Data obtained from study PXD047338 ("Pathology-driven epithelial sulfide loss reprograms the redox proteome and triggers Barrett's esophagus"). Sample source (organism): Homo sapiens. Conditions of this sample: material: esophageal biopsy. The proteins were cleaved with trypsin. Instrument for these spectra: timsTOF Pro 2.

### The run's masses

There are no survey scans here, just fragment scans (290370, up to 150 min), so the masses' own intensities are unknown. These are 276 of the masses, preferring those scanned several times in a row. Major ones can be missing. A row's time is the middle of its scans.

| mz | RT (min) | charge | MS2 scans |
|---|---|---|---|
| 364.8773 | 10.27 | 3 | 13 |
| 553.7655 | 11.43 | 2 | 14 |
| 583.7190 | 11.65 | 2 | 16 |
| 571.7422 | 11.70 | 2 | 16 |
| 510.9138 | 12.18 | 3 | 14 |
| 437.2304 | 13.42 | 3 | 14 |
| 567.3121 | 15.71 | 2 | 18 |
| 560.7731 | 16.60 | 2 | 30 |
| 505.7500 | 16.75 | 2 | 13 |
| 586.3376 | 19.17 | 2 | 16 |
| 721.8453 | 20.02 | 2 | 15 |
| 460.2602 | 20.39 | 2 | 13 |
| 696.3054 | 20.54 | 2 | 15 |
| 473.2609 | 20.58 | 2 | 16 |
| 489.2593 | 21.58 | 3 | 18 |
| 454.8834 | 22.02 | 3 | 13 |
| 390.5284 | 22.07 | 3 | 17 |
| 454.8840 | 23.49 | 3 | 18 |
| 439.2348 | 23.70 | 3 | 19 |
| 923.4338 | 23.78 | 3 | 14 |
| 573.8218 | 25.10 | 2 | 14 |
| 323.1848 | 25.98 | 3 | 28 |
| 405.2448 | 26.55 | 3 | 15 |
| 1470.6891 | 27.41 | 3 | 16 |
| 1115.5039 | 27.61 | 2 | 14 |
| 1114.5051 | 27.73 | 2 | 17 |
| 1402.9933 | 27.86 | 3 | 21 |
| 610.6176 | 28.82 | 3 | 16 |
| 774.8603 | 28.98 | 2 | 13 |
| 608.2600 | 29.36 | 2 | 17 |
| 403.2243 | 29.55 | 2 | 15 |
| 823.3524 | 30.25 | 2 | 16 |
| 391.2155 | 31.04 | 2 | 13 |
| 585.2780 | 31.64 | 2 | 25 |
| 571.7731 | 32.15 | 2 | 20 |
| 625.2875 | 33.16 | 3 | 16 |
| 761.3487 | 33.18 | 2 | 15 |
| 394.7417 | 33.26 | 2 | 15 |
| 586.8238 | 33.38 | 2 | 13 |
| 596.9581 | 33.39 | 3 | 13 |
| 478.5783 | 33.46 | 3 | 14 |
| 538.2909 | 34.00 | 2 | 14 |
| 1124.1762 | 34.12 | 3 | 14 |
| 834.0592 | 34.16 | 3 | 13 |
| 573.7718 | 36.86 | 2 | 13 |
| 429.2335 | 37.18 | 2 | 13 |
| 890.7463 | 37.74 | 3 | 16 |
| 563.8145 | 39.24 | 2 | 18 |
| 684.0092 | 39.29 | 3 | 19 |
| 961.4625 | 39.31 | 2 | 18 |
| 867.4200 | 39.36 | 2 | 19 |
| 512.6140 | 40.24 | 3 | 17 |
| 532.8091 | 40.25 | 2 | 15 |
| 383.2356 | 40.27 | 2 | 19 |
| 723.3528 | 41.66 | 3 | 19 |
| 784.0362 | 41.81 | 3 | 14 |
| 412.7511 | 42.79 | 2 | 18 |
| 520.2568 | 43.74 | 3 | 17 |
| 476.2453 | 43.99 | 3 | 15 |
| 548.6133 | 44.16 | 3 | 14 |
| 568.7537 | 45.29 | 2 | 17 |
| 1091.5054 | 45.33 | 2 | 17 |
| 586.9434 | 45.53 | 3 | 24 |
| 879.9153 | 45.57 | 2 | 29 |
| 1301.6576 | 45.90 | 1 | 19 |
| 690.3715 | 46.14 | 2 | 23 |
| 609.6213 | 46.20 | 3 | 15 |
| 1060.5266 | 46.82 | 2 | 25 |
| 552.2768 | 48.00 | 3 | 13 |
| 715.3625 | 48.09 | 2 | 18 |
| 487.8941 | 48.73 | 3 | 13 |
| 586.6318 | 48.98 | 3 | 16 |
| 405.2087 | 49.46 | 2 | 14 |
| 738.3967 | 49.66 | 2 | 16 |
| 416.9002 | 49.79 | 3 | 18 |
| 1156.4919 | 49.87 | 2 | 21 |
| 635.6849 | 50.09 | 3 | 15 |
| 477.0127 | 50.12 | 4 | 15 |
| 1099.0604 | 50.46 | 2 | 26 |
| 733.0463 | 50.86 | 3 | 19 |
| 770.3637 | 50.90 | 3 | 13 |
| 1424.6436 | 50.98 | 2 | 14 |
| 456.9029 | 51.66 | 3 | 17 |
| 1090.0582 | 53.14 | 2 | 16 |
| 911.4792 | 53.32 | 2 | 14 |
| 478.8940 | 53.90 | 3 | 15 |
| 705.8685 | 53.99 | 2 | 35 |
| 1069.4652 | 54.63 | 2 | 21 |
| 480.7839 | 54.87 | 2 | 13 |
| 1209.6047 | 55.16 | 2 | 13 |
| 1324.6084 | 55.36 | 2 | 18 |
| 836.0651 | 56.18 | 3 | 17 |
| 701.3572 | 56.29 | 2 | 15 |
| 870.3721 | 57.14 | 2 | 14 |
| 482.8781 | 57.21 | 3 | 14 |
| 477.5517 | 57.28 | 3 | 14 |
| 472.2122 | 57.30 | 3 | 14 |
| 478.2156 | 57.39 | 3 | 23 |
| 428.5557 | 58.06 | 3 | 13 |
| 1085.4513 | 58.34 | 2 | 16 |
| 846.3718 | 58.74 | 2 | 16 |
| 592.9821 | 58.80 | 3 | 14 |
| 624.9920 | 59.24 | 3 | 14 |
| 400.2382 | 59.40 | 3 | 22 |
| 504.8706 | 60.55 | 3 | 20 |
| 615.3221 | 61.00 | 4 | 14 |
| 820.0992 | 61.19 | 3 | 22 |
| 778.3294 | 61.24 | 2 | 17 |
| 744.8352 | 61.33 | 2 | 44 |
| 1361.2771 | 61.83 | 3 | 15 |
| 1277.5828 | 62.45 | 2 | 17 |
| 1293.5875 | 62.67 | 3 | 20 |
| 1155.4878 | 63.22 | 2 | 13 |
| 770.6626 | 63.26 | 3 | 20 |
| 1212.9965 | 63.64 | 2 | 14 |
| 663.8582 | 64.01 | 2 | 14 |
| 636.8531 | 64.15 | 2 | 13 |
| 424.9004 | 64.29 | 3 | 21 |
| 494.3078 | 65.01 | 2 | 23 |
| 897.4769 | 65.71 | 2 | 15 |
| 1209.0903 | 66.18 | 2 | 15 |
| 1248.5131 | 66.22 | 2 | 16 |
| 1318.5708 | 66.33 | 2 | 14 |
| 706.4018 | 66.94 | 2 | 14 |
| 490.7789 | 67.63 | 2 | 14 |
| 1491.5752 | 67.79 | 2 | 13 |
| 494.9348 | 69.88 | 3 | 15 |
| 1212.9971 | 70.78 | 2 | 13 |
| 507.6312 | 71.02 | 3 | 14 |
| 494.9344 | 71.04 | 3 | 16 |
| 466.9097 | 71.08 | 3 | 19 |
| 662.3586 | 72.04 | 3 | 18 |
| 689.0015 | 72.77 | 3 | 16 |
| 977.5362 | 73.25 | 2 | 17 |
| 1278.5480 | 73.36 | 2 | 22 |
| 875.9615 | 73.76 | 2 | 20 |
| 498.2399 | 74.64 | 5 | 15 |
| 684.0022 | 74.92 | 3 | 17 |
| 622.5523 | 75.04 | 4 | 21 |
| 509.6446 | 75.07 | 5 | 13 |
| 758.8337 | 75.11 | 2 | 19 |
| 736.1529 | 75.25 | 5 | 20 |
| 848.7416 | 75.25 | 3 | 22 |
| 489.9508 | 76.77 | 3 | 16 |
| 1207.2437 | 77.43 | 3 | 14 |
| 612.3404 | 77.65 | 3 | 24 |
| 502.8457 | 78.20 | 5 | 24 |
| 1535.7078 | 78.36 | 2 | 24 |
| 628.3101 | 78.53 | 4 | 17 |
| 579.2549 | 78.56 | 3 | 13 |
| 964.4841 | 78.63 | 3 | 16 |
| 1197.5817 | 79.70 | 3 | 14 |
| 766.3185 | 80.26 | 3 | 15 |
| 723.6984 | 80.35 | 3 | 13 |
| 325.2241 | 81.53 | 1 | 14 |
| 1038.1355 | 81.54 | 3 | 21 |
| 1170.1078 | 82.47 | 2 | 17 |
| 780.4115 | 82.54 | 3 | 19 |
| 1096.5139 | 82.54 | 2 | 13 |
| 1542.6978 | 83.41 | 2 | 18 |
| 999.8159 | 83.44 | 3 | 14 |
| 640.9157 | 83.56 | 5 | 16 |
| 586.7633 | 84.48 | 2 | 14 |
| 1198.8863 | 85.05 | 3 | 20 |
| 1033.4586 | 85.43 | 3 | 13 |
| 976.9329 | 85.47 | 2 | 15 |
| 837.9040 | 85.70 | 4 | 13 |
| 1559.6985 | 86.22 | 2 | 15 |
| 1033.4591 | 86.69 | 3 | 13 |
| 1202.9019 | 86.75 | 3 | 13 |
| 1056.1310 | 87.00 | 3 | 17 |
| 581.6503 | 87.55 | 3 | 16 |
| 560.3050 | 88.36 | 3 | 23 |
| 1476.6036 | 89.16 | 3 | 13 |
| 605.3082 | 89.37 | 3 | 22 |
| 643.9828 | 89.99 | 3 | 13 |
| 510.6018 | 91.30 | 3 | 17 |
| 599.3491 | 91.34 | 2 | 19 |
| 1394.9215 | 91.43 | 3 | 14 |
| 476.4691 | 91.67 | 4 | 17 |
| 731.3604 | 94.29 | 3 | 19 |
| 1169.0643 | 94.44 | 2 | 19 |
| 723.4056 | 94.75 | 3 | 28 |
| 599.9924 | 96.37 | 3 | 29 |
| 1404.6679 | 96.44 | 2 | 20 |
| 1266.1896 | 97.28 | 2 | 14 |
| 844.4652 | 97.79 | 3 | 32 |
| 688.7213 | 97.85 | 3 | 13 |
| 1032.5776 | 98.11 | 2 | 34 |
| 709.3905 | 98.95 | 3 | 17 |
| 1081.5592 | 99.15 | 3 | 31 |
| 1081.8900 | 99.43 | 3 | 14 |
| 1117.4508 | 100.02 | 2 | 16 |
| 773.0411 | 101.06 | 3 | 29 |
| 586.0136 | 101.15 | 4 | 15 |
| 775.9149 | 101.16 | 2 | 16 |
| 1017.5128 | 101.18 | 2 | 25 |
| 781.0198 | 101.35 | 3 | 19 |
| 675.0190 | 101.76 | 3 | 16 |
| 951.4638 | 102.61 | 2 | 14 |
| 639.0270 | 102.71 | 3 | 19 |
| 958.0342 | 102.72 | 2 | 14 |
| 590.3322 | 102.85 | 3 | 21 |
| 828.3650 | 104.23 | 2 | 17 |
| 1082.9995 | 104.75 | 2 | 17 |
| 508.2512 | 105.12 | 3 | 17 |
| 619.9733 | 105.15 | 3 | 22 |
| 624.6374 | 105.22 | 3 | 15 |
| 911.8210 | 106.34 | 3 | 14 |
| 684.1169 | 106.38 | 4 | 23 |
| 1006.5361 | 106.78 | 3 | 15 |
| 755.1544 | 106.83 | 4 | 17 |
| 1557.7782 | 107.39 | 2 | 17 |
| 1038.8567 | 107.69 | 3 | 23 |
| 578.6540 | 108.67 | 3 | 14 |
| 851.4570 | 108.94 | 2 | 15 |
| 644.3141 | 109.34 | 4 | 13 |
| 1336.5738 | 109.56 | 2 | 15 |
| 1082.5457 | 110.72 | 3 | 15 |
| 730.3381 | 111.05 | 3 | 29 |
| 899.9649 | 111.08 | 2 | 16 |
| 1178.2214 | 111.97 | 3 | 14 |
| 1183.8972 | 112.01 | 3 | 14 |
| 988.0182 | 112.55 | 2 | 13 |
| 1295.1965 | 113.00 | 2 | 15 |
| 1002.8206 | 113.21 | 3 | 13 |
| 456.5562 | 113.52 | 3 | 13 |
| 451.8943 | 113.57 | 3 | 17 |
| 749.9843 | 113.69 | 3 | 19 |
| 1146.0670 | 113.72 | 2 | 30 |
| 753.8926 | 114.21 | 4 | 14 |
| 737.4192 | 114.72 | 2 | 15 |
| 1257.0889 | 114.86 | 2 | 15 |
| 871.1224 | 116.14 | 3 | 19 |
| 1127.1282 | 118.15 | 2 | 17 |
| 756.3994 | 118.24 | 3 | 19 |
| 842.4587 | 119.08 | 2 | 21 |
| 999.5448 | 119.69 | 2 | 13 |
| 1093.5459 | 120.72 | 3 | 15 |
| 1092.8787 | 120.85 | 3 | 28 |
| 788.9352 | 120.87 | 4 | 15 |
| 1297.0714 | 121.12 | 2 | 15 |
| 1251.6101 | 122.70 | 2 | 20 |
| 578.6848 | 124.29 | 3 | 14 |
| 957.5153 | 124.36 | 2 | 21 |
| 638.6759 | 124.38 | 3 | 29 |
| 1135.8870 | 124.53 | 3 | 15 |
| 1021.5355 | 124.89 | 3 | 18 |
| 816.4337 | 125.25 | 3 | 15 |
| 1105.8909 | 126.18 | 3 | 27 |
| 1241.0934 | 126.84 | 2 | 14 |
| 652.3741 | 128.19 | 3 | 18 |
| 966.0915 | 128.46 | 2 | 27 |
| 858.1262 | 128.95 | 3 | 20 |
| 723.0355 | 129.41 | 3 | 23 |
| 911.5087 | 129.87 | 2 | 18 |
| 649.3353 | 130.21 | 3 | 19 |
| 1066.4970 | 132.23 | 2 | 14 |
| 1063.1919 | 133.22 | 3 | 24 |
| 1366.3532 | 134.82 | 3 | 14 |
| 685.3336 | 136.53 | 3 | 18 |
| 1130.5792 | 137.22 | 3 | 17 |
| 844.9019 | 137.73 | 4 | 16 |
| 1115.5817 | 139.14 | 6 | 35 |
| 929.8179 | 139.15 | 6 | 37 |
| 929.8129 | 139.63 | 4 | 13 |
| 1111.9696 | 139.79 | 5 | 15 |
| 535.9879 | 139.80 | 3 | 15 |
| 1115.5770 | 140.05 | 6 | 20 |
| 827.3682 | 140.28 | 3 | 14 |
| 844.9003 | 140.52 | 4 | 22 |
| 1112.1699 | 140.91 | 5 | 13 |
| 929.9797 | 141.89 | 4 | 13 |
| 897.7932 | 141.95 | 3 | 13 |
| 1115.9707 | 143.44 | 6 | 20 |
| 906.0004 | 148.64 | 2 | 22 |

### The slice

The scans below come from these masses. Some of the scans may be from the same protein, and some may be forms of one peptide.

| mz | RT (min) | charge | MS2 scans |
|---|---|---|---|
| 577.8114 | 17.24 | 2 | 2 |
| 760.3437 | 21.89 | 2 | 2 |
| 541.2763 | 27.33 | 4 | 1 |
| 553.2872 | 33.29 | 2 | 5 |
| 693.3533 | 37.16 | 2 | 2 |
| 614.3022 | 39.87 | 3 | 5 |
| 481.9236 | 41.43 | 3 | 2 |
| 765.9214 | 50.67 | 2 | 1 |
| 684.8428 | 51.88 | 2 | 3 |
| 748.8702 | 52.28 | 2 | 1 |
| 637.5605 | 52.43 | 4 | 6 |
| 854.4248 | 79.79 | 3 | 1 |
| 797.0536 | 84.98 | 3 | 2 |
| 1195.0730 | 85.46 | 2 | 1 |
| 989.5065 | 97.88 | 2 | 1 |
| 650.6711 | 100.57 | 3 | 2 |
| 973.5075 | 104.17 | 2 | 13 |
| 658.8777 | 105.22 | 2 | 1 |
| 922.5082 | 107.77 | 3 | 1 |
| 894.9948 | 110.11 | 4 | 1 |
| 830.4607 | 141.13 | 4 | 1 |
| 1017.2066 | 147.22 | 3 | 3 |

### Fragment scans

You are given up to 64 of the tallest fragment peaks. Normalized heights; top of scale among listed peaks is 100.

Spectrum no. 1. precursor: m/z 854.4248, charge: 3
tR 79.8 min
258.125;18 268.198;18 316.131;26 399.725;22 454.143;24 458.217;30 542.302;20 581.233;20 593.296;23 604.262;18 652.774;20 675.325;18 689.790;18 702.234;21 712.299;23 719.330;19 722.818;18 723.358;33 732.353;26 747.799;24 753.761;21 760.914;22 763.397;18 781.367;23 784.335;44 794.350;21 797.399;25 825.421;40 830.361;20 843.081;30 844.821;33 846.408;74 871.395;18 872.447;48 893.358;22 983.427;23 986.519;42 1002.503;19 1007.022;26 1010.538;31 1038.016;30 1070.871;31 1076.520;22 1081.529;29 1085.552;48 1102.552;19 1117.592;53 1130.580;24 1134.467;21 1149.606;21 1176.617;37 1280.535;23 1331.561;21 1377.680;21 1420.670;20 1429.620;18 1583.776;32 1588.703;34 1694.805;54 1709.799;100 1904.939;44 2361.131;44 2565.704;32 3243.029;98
Interpretation: EAQASGLNVVM[Oxidation]LGM[Dioxidation]AGADPEQLRR
Probability correct: 35%
Lower-ranked matches: another sequence or form, 65%
From: Collagen alpha-1(VII) chain (COL7A1, Q02388), if the peptide is right
Labelled peaks:
  399.725 y(6)^2
  723.358 y(13)^2
  846.408 y(15)^2
  1904.939 y(17)
  1038.016 y(19)^2
  1081.529 y(20)^2
  2361.131 y(22)

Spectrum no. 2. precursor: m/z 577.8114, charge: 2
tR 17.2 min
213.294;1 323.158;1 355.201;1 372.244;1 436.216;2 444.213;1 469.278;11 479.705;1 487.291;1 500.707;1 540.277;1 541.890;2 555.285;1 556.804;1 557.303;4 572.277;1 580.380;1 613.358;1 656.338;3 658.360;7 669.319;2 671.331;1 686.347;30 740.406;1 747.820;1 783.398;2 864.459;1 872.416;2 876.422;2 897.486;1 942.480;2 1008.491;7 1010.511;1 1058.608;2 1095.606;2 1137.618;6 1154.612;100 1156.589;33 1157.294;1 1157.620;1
Interpretation: RETGLEPPQK
Probability correct: 99%
From: Collagen alpha-1(VII) chain (COL7A1, Q02388)
Labelled peaks:
  469.278 y(4)
  444.213 b(4)
  557.303 b(5)
  686.347 b(6)
  783.398 b(7)
  1008.491 b(9)
  355.201 y(3)-NH3
  540.277 b(5)-NH3
  669.319 b(6)-NH3
  1154.612 precursor

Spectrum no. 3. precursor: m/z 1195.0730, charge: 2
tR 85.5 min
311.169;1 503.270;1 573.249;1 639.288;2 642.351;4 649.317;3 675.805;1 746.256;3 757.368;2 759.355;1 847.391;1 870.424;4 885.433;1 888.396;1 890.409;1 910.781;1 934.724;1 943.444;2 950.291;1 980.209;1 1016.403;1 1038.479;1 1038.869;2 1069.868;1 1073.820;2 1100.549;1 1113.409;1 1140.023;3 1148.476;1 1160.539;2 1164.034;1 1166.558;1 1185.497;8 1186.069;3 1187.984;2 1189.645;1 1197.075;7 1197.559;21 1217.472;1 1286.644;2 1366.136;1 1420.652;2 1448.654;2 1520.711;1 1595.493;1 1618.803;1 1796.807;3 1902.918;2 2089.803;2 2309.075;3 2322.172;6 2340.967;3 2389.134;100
Interpretation: EAQASGLNVVM[Oxidation]LGM[Oxidation]AGADPEQLR
Probability correct: 90%
From: Collagen alpha-1(VII) chain (COL7A1, Q02388)
Labelled peaks:
  642.351 y(5)
  757.368 y(6)
  885.433 y(8)
  1160.539 y(11)
  1420.652 y(13)
  1618.803 y(15)
  1902.918 y(18)
  870.424 b(9)
  1286.644 b(13)
  943.444 y(18)-NH3^2
  1186.069 precursor-H2O^2
  2389.134 precursor

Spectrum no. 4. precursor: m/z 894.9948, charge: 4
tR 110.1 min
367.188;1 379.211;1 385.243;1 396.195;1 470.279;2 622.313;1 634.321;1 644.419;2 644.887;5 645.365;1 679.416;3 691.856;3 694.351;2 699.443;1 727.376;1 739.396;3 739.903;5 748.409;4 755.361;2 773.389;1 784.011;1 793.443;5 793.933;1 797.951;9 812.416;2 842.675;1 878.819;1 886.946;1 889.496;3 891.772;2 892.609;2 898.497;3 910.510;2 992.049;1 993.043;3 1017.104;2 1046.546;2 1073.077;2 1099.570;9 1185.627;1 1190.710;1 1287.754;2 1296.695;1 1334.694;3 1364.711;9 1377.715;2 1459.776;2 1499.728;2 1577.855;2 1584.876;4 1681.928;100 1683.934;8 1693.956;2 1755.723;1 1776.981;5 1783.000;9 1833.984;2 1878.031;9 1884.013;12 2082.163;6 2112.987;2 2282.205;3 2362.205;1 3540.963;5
Interpretation: VTALVGDREGTPVSIVVTTPPEAPPALGTLHVVQR
Probability correct: 90%
From: Collagen alpha-1(VII) chain (COL7A1, Q02388)
Labelled peaks:
  1190.710 y(11)
  1287.754 y(12)
  1584.876 y(15)
  1681.928 y(16)
  1783.000 y(17)
  1884.013 y(18)
  992.049 y(19)^2
  2082.163 y(20)
  385.243 b(4)
  1099.570 b(11)
  691.856 b(14)^2
  748.409 b(15)^2
  797.951 b(16)^2
  1693.956 b(17)
  1364.711 b(14)-H2O
  739.396 b(15)-H2O^2
  739.903 b(15)-NH3^2
  1577.855 b(16)-NH3
  1776.981 b(18)-H2O
  889.496 b(18)-NH3^2
  1878.031 b(19)-H2O
  1185.627 b(24)-NH3^2

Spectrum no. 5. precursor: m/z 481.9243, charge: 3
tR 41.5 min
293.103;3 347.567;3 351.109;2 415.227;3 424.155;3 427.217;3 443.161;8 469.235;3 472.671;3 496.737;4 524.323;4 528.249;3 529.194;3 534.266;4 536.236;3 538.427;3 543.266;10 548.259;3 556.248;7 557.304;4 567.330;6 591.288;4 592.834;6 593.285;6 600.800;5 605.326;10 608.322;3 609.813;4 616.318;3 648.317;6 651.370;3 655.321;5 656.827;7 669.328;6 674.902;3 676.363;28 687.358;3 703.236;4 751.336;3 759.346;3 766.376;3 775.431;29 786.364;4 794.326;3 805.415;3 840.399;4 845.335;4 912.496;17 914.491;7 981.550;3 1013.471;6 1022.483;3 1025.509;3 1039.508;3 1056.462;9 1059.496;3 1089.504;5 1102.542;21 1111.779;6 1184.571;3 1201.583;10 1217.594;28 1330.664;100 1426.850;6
Interpretation: ILDW[Trp->Kynurenin]HVANTDKK
Probability correct: 85%
Lower-ranked matches: another sequence or form, 15%
From: Transaldolase (TALDO1, P37837)
Labelled peaks:
  605.326 y(5)
  676.363 y(6)
  775.431 y(7)
  912.496 y(8)
  1102.542 y(9)
  1217.594 y(10)
  1330.664 y(11)
  669.328 b(5)
  543.266 y(9)-NH3^2
  656.827 y(11)-H2O^2
  556.248 internal-LDW[Trp->Kynurenin]H

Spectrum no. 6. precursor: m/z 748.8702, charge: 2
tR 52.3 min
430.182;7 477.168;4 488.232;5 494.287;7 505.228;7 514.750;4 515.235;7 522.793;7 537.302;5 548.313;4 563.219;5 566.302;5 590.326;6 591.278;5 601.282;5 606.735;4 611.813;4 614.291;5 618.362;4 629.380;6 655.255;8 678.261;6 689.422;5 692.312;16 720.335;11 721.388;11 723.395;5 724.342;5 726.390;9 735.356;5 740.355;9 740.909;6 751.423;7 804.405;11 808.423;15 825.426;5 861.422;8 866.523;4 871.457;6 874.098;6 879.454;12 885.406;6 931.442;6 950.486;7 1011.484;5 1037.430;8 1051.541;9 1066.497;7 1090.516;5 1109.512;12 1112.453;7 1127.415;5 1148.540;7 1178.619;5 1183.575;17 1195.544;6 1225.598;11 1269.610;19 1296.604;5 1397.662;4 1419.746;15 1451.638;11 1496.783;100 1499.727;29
Interpretation: VQW[Dioxidation]TAASGPVTGYK
Probability correct: 90%
From: Collagen alpha-1(VII) chain (COL7A1, Q02388)
Labelled peaks:
  721.388 y(7)
  808.423 y(8)
  879.454 y(9)
  950.486 y(10)
  1051.541 y(11)
  1269.610 y(12)
  1397.662 y(13)
  1011.484 b(10)-H2O
  740.355 precursor-NH3^2

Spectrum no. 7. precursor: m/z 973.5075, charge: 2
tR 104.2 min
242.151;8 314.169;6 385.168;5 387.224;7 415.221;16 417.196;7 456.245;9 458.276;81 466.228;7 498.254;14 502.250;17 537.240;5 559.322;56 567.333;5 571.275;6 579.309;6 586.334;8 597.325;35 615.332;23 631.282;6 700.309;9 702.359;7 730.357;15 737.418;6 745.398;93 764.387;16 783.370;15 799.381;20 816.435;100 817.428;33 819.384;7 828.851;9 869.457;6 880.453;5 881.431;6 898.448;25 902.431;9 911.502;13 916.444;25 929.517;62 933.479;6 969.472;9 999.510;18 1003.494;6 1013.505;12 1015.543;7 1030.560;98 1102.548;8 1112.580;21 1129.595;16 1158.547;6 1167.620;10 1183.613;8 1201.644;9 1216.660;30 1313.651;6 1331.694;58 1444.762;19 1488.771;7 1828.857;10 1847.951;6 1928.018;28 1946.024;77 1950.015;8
Interpretation: VVDTSIDSVTLAWTPVSR
Probability correct: 99%
From: Collagen alpha-1(VII) chain (COL7A1, Q02388)
Labelled peaks:
  458.276 y(4)
  559.322 y(5)
  745.398 y(6)
  816.435 y(7)
  929.517 y(8)
  1030.560 y(9)
  1216.660 y(11)
  1331.694 y(12)
  1444.762 y(13)
  314.169 b(3)
  415.221 b(4)
  502.250 b(5)
  615.332 b(6)
  730.357 b(7)
  916.444 b(9)
  1201.644 b(12)
  1488.771 b(14)
  911.502 y(8)-H2O
  597.325 b(6)-H2O
  799.381 b(8)-H2O
  898.448 b(9)-H2O
  999.510 b(10)-H2O
  1112.580 b(11)-H2O
  1183.613 b(12)-H2O
  387.224 a(4)
  1946.024 precursor
  417.196 internal-DTSI

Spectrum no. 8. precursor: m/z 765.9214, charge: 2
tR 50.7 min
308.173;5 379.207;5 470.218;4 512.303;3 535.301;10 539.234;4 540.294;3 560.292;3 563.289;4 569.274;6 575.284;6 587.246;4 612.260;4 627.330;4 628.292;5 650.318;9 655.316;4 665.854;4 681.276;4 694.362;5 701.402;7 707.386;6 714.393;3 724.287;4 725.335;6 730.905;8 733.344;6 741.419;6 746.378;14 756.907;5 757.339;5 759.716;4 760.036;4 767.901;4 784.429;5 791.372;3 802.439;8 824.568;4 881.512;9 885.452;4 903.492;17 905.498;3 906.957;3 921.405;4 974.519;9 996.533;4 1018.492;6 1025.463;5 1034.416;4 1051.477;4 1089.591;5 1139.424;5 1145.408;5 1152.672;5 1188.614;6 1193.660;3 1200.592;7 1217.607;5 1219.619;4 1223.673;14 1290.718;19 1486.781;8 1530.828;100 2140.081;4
Interpretation: AHVAGVDGPPASVVVR
Probability correct: 90%
From: Collagen alpha-1(VII) chain (COL7A1, Q02388)
Labelled peaks:
  881.512 y(9)
  996.533 y(10)
  1223.673 y(13)
  308.173 b(3)
  379.207 b(4)
  535.301 b(6)
  650.318 b(7)
  756.907 precursor-H2O^2
  1530.828 precursor

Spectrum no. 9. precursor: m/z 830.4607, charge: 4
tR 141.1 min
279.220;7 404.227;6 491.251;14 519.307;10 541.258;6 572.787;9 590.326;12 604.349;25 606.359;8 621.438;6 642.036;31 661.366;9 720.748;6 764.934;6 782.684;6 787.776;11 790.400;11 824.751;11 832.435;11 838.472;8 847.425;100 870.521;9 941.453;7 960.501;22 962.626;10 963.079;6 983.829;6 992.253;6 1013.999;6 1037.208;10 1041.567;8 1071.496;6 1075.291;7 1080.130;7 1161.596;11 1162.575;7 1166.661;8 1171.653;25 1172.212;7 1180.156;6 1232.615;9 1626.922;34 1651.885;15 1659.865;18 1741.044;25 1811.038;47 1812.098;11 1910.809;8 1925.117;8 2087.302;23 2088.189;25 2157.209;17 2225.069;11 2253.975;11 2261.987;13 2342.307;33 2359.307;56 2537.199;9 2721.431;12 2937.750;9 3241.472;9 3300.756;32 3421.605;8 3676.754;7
Interpretation: LRGLRPLTEYQVTVIALYANSIGEAVSGTAR
Probability correct: 90%
From: Collagen alpha-1(VII) chain (COL7A1, Q02388)
Labelled peaks:
  404.227 y(4)
  491.251 y(5)
  590.326 y(6)
  661.366 y(7)
  790.400 y(8)
  847.425 y(9)
  960.501 y(10)
  1161.596 y(12)
  1232.615 y(13)
  1626.922 b(14)
  870.521 b(15)^2
  1811.038 b(16)
  604.349 b(16)^3
  2359.307 b(21)
  1180.156 b(21)^2
  572.787 y(12)-NH3^2
  2342.307 b(21)-NH3
  1171.653 b(21)-NH3^2

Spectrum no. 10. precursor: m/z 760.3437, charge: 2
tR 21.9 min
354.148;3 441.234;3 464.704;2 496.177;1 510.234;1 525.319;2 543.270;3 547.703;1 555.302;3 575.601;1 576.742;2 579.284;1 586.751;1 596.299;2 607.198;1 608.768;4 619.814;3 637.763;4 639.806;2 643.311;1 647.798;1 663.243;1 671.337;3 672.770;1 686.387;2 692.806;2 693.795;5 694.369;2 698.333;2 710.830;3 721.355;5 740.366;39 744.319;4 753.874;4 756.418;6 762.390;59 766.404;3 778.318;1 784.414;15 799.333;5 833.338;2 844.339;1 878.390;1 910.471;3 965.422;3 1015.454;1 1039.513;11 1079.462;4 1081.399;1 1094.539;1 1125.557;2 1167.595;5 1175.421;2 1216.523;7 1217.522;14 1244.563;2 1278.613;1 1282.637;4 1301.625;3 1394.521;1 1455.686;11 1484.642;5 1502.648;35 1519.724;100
Interpretation: W[Trp->Kynurenin]LHNEDQM[Oxidation]AVEK
Probability correct: 40%
Lower-ranked matches: another sequence or form, 60%
From: Transaldolase (TALDO1, P37837), if the peptide is right
Labelled peaks:
  721.355 y(6)
  965.422 y(8)
  1079.462 y(9)
  1216.523 y(10)
  608.768 y(10)^2
  799.333 b(6)

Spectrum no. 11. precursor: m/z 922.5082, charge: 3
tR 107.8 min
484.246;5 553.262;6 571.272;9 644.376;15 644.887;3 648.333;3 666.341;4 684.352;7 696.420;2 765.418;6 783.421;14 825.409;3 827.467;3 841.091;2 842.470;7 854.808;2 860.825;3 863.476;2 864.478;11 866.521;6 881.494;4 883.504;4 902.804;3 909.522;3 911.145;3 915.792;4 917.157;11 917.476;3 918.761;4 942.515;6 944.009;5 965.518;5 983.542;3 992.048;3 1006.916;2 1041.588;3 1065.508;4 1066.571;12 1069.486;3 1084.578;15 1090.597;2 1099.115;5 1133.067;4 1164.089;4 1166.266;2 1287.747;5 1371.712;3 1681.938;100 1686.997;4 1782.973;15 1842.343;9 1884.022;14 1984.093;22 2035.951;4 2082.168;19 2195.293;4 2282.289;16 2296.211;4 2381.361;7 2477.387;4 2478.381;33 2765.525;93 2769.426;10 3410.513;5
Compared with scan 4, this peptide measures about 811.45 Da lighter. The peaks in common include that scan's y(12), y(16), y(17), y(18), y(19)^2 and y(20).
Interpretation: EGTPVSIVVTTPPEAPPALGTLHVVQR
Probability correct: 90%
From: Collagen alpha-1(VII) chain (COL7A1, Q02388)
Labelled peaks:
  909.522 y(8)
  1287.747 y(12)
  644.376 y(12)^2
  1681.938 y(16)
  1782.973 y(17)
  1884.022 y(18)
  942.515 y(18)^2
  992.048 y(19)^2
  2082.168 y(20)
  1041.588 y(20)^2
  2195.293 y(21)
  2282.289 y(22)
  2381.361 y(23)
  2478.381 y(24)
  484.246 b(5)
  571.272 b(6)
  684.352 b(7)
  783.421 b(8)
  983.542 b(10)
  1084.578 b(11)
  553.262 b(6)-H2O
  666.341 b(7)-H2O
  765.418 b(8)-H2O
  864.478 b(9)-H2O
  965.518 b(10)-H2O
  1066.571 b(11)-H2O

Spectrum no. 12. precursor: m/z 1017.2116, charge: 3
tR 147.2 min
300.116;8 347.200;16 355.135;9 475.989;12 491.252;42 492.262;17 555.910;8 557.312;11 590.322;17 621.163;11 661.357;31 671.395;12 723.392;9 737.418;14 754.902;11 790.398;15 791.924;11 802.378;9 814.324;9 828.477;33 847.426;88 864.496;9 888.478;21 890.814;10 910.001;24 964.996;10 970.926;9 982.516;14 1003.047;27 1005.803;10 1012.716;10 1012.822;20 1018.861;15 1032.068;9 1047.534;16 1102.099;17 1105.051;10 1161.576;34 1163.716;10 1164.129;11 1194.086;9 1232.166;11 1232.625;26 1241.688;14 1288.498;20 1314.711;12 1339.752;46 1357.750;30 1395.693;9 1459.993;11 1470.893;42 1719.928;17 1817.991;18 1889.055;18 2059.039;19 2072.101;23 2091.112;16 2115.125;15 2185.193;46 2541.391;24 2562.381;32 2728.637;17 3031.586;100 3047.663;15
Relative to scan 9, the neutral mass is about 269.20 Da lighter. Recurring here: that scan's y(5), y(6), y(7), y(8), y(9), y(12) and y(13). Moved by the same mass: that scan's b(14) to 1357.750 (b(12) here).
Interpretation: GLRPLTEYQVTVIALYANSIGEAVSGTAR
Probability correct: 90%
From: Collagen alpha-1(VII) chain (COL7A1, Q02388)
Labelled peaks:
  347.200 y(3)
  491.252 y(5)
  590.322 y(6)
  661.357 y(7)
  790.398 y(8)
  847.426 y(9)
  1047.534 y(11)
  1161.576 y(12)
  1232.625 y(13)
  1395.693 y(14)
  1357.750 b(12)
  1817.991 b(16)
  1889.055 b(17)
  1102.099 b(20)^2
  2072.101 b(19)-H2O
  2185.193 b(20)-H2O
  1314.711 b(25)-H2O^2

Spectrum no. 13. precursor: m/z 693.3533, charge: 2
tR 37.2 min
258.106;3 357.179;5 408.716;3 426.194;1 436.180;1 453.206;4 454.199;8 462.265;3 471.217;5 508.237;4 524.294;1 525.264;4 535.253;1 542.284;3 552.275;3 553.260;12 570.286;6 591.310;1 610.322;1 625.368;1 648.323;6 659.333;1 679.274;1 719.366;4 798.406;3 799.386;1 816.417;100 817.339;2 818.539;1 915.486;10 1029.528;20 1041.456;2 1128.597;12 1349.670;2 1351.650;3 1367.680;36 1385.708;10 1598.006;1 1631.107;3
Interpretation: QEVNVPAGETSVR
Probability correct: 99%
From: Collagen alpha-1(VII) chain (COL7A1, Q02388)
Labelled peaks:
  462.265 y(4)
  591.310 y(5)
  648.323 y(6)
  719.366 y(7)
  816.417 y(8)
  408.716 y(8)^2
  915.486 y(9)
  1029.528 y(10)
  1128.597 y(11)
  258.106 b(2)
  357.179 b(3)
  471.217 b(4)
  570.286 b(5)
  798.406 y(8)-H2O
  799.386 y(8)-NH3
  453.206 b(4)-H2O
  552.275 b(5)-H2O
  553.260 b(5)-NH3

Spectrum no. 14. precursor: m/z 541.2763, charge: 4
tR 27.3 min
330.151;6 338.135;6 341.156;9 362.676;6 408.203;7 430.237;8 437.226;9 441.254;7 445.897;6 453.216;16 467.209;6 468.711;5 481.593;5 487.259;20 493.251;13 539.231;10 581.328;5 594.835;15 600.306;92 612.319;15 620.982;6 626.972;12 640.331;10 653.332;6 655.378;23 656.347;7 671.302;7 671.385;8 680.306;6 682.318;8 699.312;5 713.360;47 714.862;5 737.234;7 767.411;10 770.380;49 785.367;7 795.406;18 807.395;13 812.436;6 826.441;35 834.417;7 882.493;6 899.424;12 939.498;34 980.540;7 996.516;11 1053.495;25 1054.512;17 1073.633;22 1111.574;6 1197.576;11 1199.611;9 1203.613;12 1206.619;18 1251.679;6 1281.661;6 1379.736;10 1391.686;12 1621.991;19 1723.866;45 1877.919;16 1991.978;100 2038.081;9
Interpretation: GLP[Oxidation]GVAGRP[Oxidation]GAKGP[Oxidation]EGP[Oxidation]P[Oxidation]GPTGR
Probability correct: 30%
Lower-ranked matches: another sequence or form, 70%
From: Collagen alpha-1(VII) chain (COL7A1, Q02388), if the peptide is right
Labelled peaks:
  430.237 y(4)
  487.259 y(5)
  600.306 y(6)
  713.360 y(7)
  770.380 y(8)
  899.424 y(9)
  1197.576 y(12)
  626.972 y(20)^3
  1991.978 y(21)

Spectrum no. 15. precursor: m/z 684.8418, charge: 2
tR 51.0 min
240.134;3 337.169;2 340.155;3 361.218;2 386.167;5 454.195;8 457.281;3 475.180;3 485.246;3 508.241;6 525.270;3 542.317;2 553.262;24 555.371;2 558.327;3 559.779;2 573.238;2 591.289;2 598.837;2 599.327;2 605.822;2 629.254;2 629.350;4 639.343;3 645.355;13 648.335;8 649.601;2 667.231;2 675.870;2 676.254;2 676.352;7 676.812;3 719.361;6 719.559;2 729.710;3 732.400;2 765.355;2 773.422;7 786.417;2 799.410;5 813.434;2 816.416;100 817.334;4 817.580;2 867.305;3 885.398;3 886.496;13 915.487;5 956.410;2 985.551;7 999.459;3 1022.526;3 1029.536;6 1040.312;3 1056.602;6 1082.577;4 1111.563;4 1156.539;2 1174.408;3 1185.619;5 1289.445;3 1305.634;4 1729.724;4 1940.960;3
Compared with scan 13, this peptide measures about 17.02 Da lighter. The peaks in common include that scan's y(6), y(7), y(8), y(9) and y(10). Shifted by that mass: scan 13's b(3) to 340.155, b(4) to 454.195, b(5) to 553.262.
Interpretation: [Gln->pyro-Glu]-QEVNVPAGETSVR
Probability correct: 99%
From: Collagen alpha-1(VII) chain (COL7A1, Q02388)
Labelled peaks:
  361.218 y(3)
  648.335 y(6)
  719.361 y(7)
  816.416 y(8)
  915.487 y(9)
  1029.536 y(10)
  340.155 b(3)
  454.195 b(4)
  553.262 b(5)
  799.410 y(8)-NH3
  1111.563 y(11)-NH3
  525.270 a(5)

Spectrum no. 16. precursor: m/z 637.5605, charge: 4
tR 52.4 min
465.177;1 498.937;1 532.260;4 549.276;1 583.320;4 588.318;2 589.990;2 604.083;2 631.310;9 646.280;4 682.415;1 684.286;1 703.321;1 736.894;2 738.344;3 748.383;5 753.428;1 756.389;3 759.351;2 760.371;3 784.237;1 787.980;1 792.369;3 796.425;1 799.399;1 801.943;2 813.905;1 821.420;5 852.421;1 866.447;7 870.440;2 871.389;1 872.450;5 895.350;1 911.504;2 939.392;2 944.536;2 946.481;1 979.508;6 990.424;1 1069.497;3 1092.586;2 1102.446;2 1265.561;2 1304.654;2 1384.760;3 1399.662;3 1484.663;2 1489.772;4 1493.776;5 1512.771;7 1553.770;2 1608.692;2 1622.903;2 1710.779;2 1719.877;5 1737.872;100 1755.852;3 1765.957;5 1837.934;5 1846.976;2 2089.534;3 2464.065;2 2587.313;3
Interpretation: IRDM[Oxidation]PYM[Oxidation]DPSGNNLGTAVVTAHR
Probability correct: 90%
From: Collagen alpha-1(VII) chain (COL7A1, Q02388)
Labelled peaks:
  583.320 y(5)
  753.428 y(7)
  911.504 y(9)
  1493.776 y(15)
  1755.852 y(17)
  532.260 b(4)
  792.369 b(6)
  939.392 b(7)

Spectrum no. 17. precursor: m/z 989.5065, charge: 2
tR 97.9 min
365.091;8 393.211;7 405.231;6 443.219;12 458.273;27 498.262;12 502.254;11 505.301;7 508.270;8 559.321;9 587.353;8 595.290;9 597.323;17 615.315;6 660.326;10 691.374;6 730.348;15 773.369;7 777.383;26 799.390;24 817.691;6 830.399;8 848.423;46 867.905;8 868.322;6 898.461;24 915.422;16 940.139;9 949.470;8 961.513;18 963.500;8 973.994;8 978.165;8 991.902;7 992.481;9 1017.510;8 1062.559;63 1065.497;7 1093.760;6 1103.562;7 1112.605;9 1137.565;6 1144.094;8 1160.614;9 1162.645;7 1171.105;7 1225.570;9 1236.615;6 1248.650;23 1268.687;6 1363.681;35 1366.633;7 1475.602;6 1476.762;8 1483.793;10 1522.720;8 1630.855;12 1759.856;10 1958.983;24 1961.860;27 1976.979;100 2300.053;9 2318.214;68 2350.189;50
Compared with scan 7, the neutral mass is about 32.00 Da heavier. Shared peaks include that scan's b(5), b(7), y(4) and y(5). Moved by the same mass: that scan's y(6) to 777.383, y(7) to 848.423, y(8) to 961.513, y(9) to 1062.559, y(11) to 1248.650.
Interpretation: VVDTSIDSVTLAW[Dioxidation]TPVSR
Probability correct: 90%
From: Collagen alpha-1(VII) chain (COL7A1, Q02388)
Labelled peaks:
  458.273 y(4)
  559.321 y(5)
  777.383 y(6)
  848.423 y(7)
  961.513 y(8)
  1062.559 y(9)
  1248.650 y(11)
  1363.681 y(12)
  1476.762 y(13)
  502.254 b(5)
  730.348 b(7)
  1017.510 b(10)
  830.399 y(7)-H2O
  597.323 b(6)-H2O
  799.390 b(8)-H2O
  898.461 b(9)-H2O
  1112.605 b(11)-H2O

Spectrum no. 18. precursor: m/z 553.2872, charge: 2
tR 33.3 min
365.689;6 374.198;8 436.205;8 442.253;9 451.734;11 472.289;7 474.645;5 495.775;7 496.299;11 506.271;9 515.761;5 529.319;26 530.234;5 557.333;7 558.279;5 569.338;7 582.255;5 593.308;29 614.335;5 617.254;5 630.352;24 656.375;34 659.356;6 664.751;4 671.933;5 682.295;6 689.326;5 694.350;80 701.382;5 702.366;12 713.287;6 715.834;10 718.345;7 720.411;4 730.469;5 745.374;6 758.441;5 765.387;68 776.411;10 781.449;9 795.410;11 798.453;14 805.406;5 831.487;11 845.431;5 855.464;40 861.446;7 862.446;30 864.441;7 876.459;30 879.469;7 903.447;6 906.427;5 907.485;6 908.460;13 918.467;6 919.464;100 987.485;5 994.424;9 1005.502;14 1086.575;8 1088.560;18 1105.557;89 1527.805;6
Interpretation: SVGPATSLM[Oxidation]AR
Probability correct: 99%
From: Collagen alpha-1(VII) chain (COL7A1, Q02388)
Labelled peaks:
  506.271 y(4)
  593.308 y(5)
  694.350 y(6)
  765.387 y(7)
  862.446 y(8)
  919.464 y(9)
  630.352 y(6)-CH4SO
  374.198 y(7)-H2O^2
  845.431 y(8)-NH3
  855.464 y(9)-CH4SO
  1105.557 precursor

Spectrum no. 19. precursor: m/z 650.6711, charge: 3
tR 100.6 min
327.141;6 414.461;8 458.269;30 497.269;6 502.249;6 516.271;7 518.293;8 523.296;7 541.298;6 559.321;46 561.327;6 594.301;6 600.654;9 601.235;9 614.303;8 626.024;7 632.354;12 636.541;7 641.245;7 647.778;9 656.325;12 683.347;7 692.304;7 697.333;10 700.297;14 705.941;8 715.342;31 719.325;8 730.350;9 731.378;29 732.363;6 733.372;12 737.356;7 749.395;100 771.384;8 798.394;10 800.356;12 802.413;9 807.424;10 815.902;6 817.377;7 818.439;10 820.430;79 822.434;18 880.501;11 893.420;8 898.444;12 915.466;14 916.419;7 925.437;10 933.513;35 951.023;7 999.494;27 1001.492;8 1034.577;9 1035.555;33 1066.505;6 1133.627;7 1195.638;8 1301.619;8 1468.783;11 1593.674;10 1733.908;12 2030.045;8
Compared with scan 7, the neutral mass is about 3.99 Da heavier. Recurring here: scan 7's b(5), b(7), y(4) and y(5). Moved by the same mass: scan 7's y(6) to 749.395, y(7) to 820.430, y(8) to 933.513.
Interpretation: VVDTSIDSVTLAW[Trp->Kynurenin]TPVSR
Probability correct: 90%
From: Collagen alpha-1(VII) chain (COL7A1, Q02388)
Labelled peaks:
  458.269 y(4)
  559.321 y(5)
  749.395 y(6)
  820.430 y(7)
  933.513 y(8)
  1034.577 y(9)
  1133.627 y(10)
  502.249 b(5)
  730.350 b(7)
  731.378 y(6)-H2O
  732.363 y(6)-NH3
  802.413 y(7)-H2O
  898.444 b(9)-H2O
  999.494 b(10)-H2O

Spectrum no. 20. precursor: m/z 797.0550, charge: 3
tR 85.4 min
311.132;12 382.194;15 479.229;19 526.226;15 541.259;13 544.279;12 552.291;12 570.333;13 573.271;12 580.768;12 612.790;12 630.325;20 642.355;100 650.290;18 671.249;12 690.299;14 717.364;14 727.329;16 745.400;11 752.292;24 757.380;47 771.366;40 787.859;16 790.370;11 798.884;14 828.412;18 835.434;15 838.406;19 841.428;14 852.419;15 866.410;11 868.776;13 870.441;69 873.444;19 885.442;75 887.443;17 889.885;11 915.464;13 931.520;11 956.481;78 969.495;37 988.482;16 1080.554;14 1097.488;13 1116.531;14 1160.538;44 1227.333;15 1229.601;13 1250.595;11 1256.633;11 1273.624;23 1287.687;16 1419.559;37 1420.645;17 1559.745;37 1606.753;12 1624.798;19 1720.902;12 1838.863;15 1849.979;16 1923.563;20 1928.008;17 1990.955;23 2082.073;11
The same neutral mass as scan 3, in a different charge state and at about the same time. Shared peaks include that scan's b(9), y(5), y(6), y(8), y(11) and y(13).
Interpretation: EAQASGLNVVM[Oxidation]LGM[Oxidation]AGADPEQLR
Probability correct: 90%
From: Collagen alpha-1(VII) chain (COL7A1, Q02388)
Labelled peaks:
  642.355 y(5)
  757.380 y(6)
  828.412 y(7)
  885.442 y(8)
  956.481 y(9)
  1160.538 y(11)
  580.768 y(11)^2
  1273.624 y(12)
  1420.645 y(13)
  771.366 b(8)
  870.441 b(9)
  969.495 b(10)
  1116.531 b(11)
  1229.601 b(12)
  311.132 b(3)-H2O
  526.226 b(6)-H2O
  852.419 b(9)-H2O

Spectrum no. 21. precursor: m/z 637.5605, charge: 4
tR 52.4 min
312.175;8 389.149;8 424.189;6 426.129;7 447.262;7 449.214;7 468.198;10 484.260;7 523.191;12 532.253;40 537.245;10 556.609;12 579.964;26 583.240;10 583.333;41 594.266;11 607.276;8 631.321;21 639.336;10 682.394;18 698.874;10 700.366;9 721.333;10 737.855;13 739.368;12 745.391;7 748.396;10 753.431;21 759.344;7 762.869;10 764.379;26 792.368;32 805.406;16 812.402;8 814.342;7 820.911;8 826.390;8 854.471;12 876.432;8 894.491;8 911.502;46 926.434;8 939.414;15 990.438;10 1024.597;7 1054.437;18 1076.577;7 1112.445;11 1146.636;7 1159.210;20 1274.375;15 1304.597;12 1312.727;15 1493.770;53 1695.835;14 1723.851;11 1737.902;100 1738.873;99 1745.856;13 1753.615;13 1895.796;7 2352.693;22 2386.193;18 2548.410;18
Same precursor as scan 16 and at about the same time. Shared peaks include that scan's b(4), b(6), y(5), y(7), y(9) and y(15).
Interpretation: IRDM[Oxidation]PYM[Oxidation]DPSGNNLGTAVVTAHR
Probability correct: 99%
From: Collagen alpha-1(VII) chain (COL7A1, Q02388)
Labelled peaks:
  312.175 y(2)
  484.260 y(4)
  583.333 y(5)
  682.394 y(6)
  753.431 y(7)
  854.471 y(8)
  911.502 y(9)
  1024.597 y(10)
  698.874 y(14)^2
  1493.770 y(15)
  532.253 b(4)
  792.368 b(6)
  939.414 b(7)
  1054.437 b(8)
  894.491 y(9)-NH3
  990.438 b(8)-CH4SO
  426.129 internal-YM[Oxidation]D

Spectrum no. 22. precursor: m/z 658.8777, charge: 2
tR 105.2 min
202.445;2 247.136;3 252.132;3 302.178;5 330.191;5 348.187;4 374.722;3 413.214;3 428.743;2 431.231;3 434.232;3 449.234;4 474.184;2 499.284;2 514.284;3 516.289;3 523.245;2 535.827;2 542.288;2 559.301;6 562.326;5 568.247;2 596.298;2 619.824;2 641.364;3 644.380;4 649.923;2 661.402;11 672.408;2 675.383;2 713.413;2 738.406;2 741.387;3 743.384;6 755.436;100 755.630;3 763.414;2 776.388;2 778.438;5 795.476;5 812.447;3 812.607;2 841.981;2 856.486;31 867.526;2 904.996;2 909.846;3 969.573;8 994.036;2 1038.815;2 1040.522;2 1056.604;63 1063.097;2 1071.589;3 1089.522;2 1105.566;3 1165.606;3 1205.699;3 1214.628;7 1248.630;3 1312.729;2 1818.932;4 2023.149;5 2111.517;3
Interpretation: IFSLTPVLDGVR
Probability correct: 80%
Lower-ranked matches: another sequence or form, 20%
From: Collagen alpha-1(VII) chain (COL7A1, Q02388), if the peptide is right
Labelled peaks:
  755.436 y(7)
  856.486 y(8)
  428.743 y(8)^2
  969.573 y(9)
  1056.604 y(10)
  348.187 b(3)
  562.326 b(5)
  542.288 y(5)-NH3
  738.406 y(7)-NH3
  641.364 b(6)-H2O

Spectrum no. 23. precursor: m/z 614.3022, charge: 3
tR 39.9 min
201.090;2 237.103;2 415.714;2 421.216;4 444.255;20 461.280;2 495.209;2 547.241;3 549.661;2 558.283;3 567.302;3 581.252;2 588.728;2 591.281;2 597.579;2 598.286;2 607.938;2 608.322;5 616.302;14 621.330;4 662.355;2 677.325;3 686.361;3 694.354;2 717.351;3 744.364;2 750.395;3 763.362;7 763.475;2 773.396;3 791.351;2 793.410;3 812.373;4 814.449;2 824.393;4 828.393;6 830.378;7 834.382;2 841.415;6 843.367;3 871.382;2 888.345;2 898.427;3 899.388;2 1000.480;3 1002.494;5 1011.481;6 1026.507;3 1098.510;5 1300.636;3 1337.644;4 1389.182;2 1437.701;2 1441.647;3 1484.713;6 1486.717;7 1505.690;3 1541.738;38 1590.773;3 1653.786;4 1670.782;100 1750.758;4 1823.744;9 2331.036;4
Interpretation: GIEGFRGP[Oxidation]P[Oxidation]GPQGDP[Oxidation]GVR
Probability correct: 70%
Lower-ranked matches: another sequence or form, 30%
From: Collagen alpha-1(VII) chain (COL7A1, Q02388), if the peptide is right
Labelled peaks:
  444.255 y(4)
  616.302 y(6)
  744.364 y(7)
  841.415 y(8)
  421.216 y(8)^2
  898.427 y(9)
  1011.481 y(10)
  591.281 y(12)^2
  1337.644 y(13)
  1484.713 y(14)
  1541.738 y(15)
  1670.782 y(16)
  415.714 b(8)^2
  1000.480 b(10)
  598.286 y(6)-H2O
  824.393 y(8)-NH3

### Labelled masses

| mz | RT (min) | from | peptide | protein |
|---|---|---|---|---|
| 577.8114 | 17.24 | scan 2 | RETGLEPPQK | COL7A1 |
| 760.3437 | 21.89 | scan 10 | W[Trp->Kynurenin]LHNEDQM[Oxidation]AVEK (only a guess) | TALDO1, if the peptide is right |
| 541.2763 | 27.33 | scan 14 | GLP[Oxidation]GVAGRP[Oxidation]GAKGP[Oxidation]EGP[Oxidation]P[Oxidation]GPTGR (only a guess) | COL7A1, if the peptide is right |
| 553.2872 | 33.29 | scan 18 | SVGPATSLM[Oxidation]AR | COL7A1 |
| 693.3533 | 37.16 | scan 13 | QEVNVPAGETSVR | COL7A1 |
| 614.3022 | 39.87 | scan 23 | GIEGFRGP[Oxidation]P[Oxidation]GPQGDP[Oxidation]GVR (uncertain) | COL7A1, if the peptide is right |
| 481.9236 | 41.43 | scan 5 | ILDW[Trp->Kynurenin]HVANTDKK | TALDO1 |
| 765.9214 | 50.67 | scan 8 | AHVAGVDGPPASVVVR | COL7A1 |
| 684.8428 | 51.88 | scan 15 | [Gln->pyro-Glu]-QEVNVPAGETSVR | COL7A1 |
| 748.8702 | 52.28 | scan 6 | VQW[Dioxidation]TAASGPVTGYK | COL7A1 |
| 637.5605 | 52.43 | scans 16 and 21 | IRDM[Oxidation]PYM[Oxidation]DPSGNNLGTAVVTAHR | COL7A1 |
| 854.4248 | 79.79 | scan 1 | EAQASGLNVVM[Oxidation]LGM[Dioxidation]AGADPEQLRR (only a guess) | COL7A1, if the peptide is right |
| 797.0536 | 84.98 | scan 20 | EAQASGLNVVM[Oxidation]LGM[Oxidation]AGADPEQLR | COL7A1 |
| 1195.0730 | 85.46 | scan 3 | EAQASGLNVVM[Oxidation]LGM[Oxidation]AGADPEQLR | COL7A1 |
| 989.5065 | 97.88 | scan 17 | VVDTSIDSVTLAW[Dioxidation]TPVSR | COL7A1 |
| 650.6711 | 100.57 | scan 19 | VVDTSIDSVTLAW[Trp->Kynurenin]TPVSR | COL7A1 |
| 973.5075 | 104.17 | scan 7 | VVDTSIDSVTLAWTPVSR | COL7A1 |
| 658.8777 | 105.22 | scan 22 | IFSLTPVLDGVR (uncertain) | COL7A1, if the peptide is right |
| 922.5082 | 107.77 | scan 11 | EGTPVSIVVTTPPEAPPALGTLHVVQR | COL7A1 |
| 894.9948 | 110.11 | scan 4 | VTALVGDREGTPVSIVVTTPPEAPPALGTLHVVQR | COL7A1 |
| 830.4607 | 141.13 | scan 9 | LRGLRPLTEYQVTVIALYANSIGEAVSGTAR | COL7A1 |
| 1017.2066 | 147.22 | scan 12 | GLRPLTEYQVTVIALYANSIGEAVSGTAR | COL7A1 |

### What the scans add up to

- Scans 2, 3, 4, 6, 7, 8, 9, 11, 12, 13, 15, 16, 17, 18, 19, 20 and 21: 12 peptides of Collagen alpha-1(VII) chain (COL7A1, Q02388). These scans cover residues 250-263, 281-324, 402-412, 450-459, 755-770, 844-878, 964-981, 1121-1143 and 1179-1201 of its 2944 residues. Scans 1, 14, 22 and 23 may belong here too.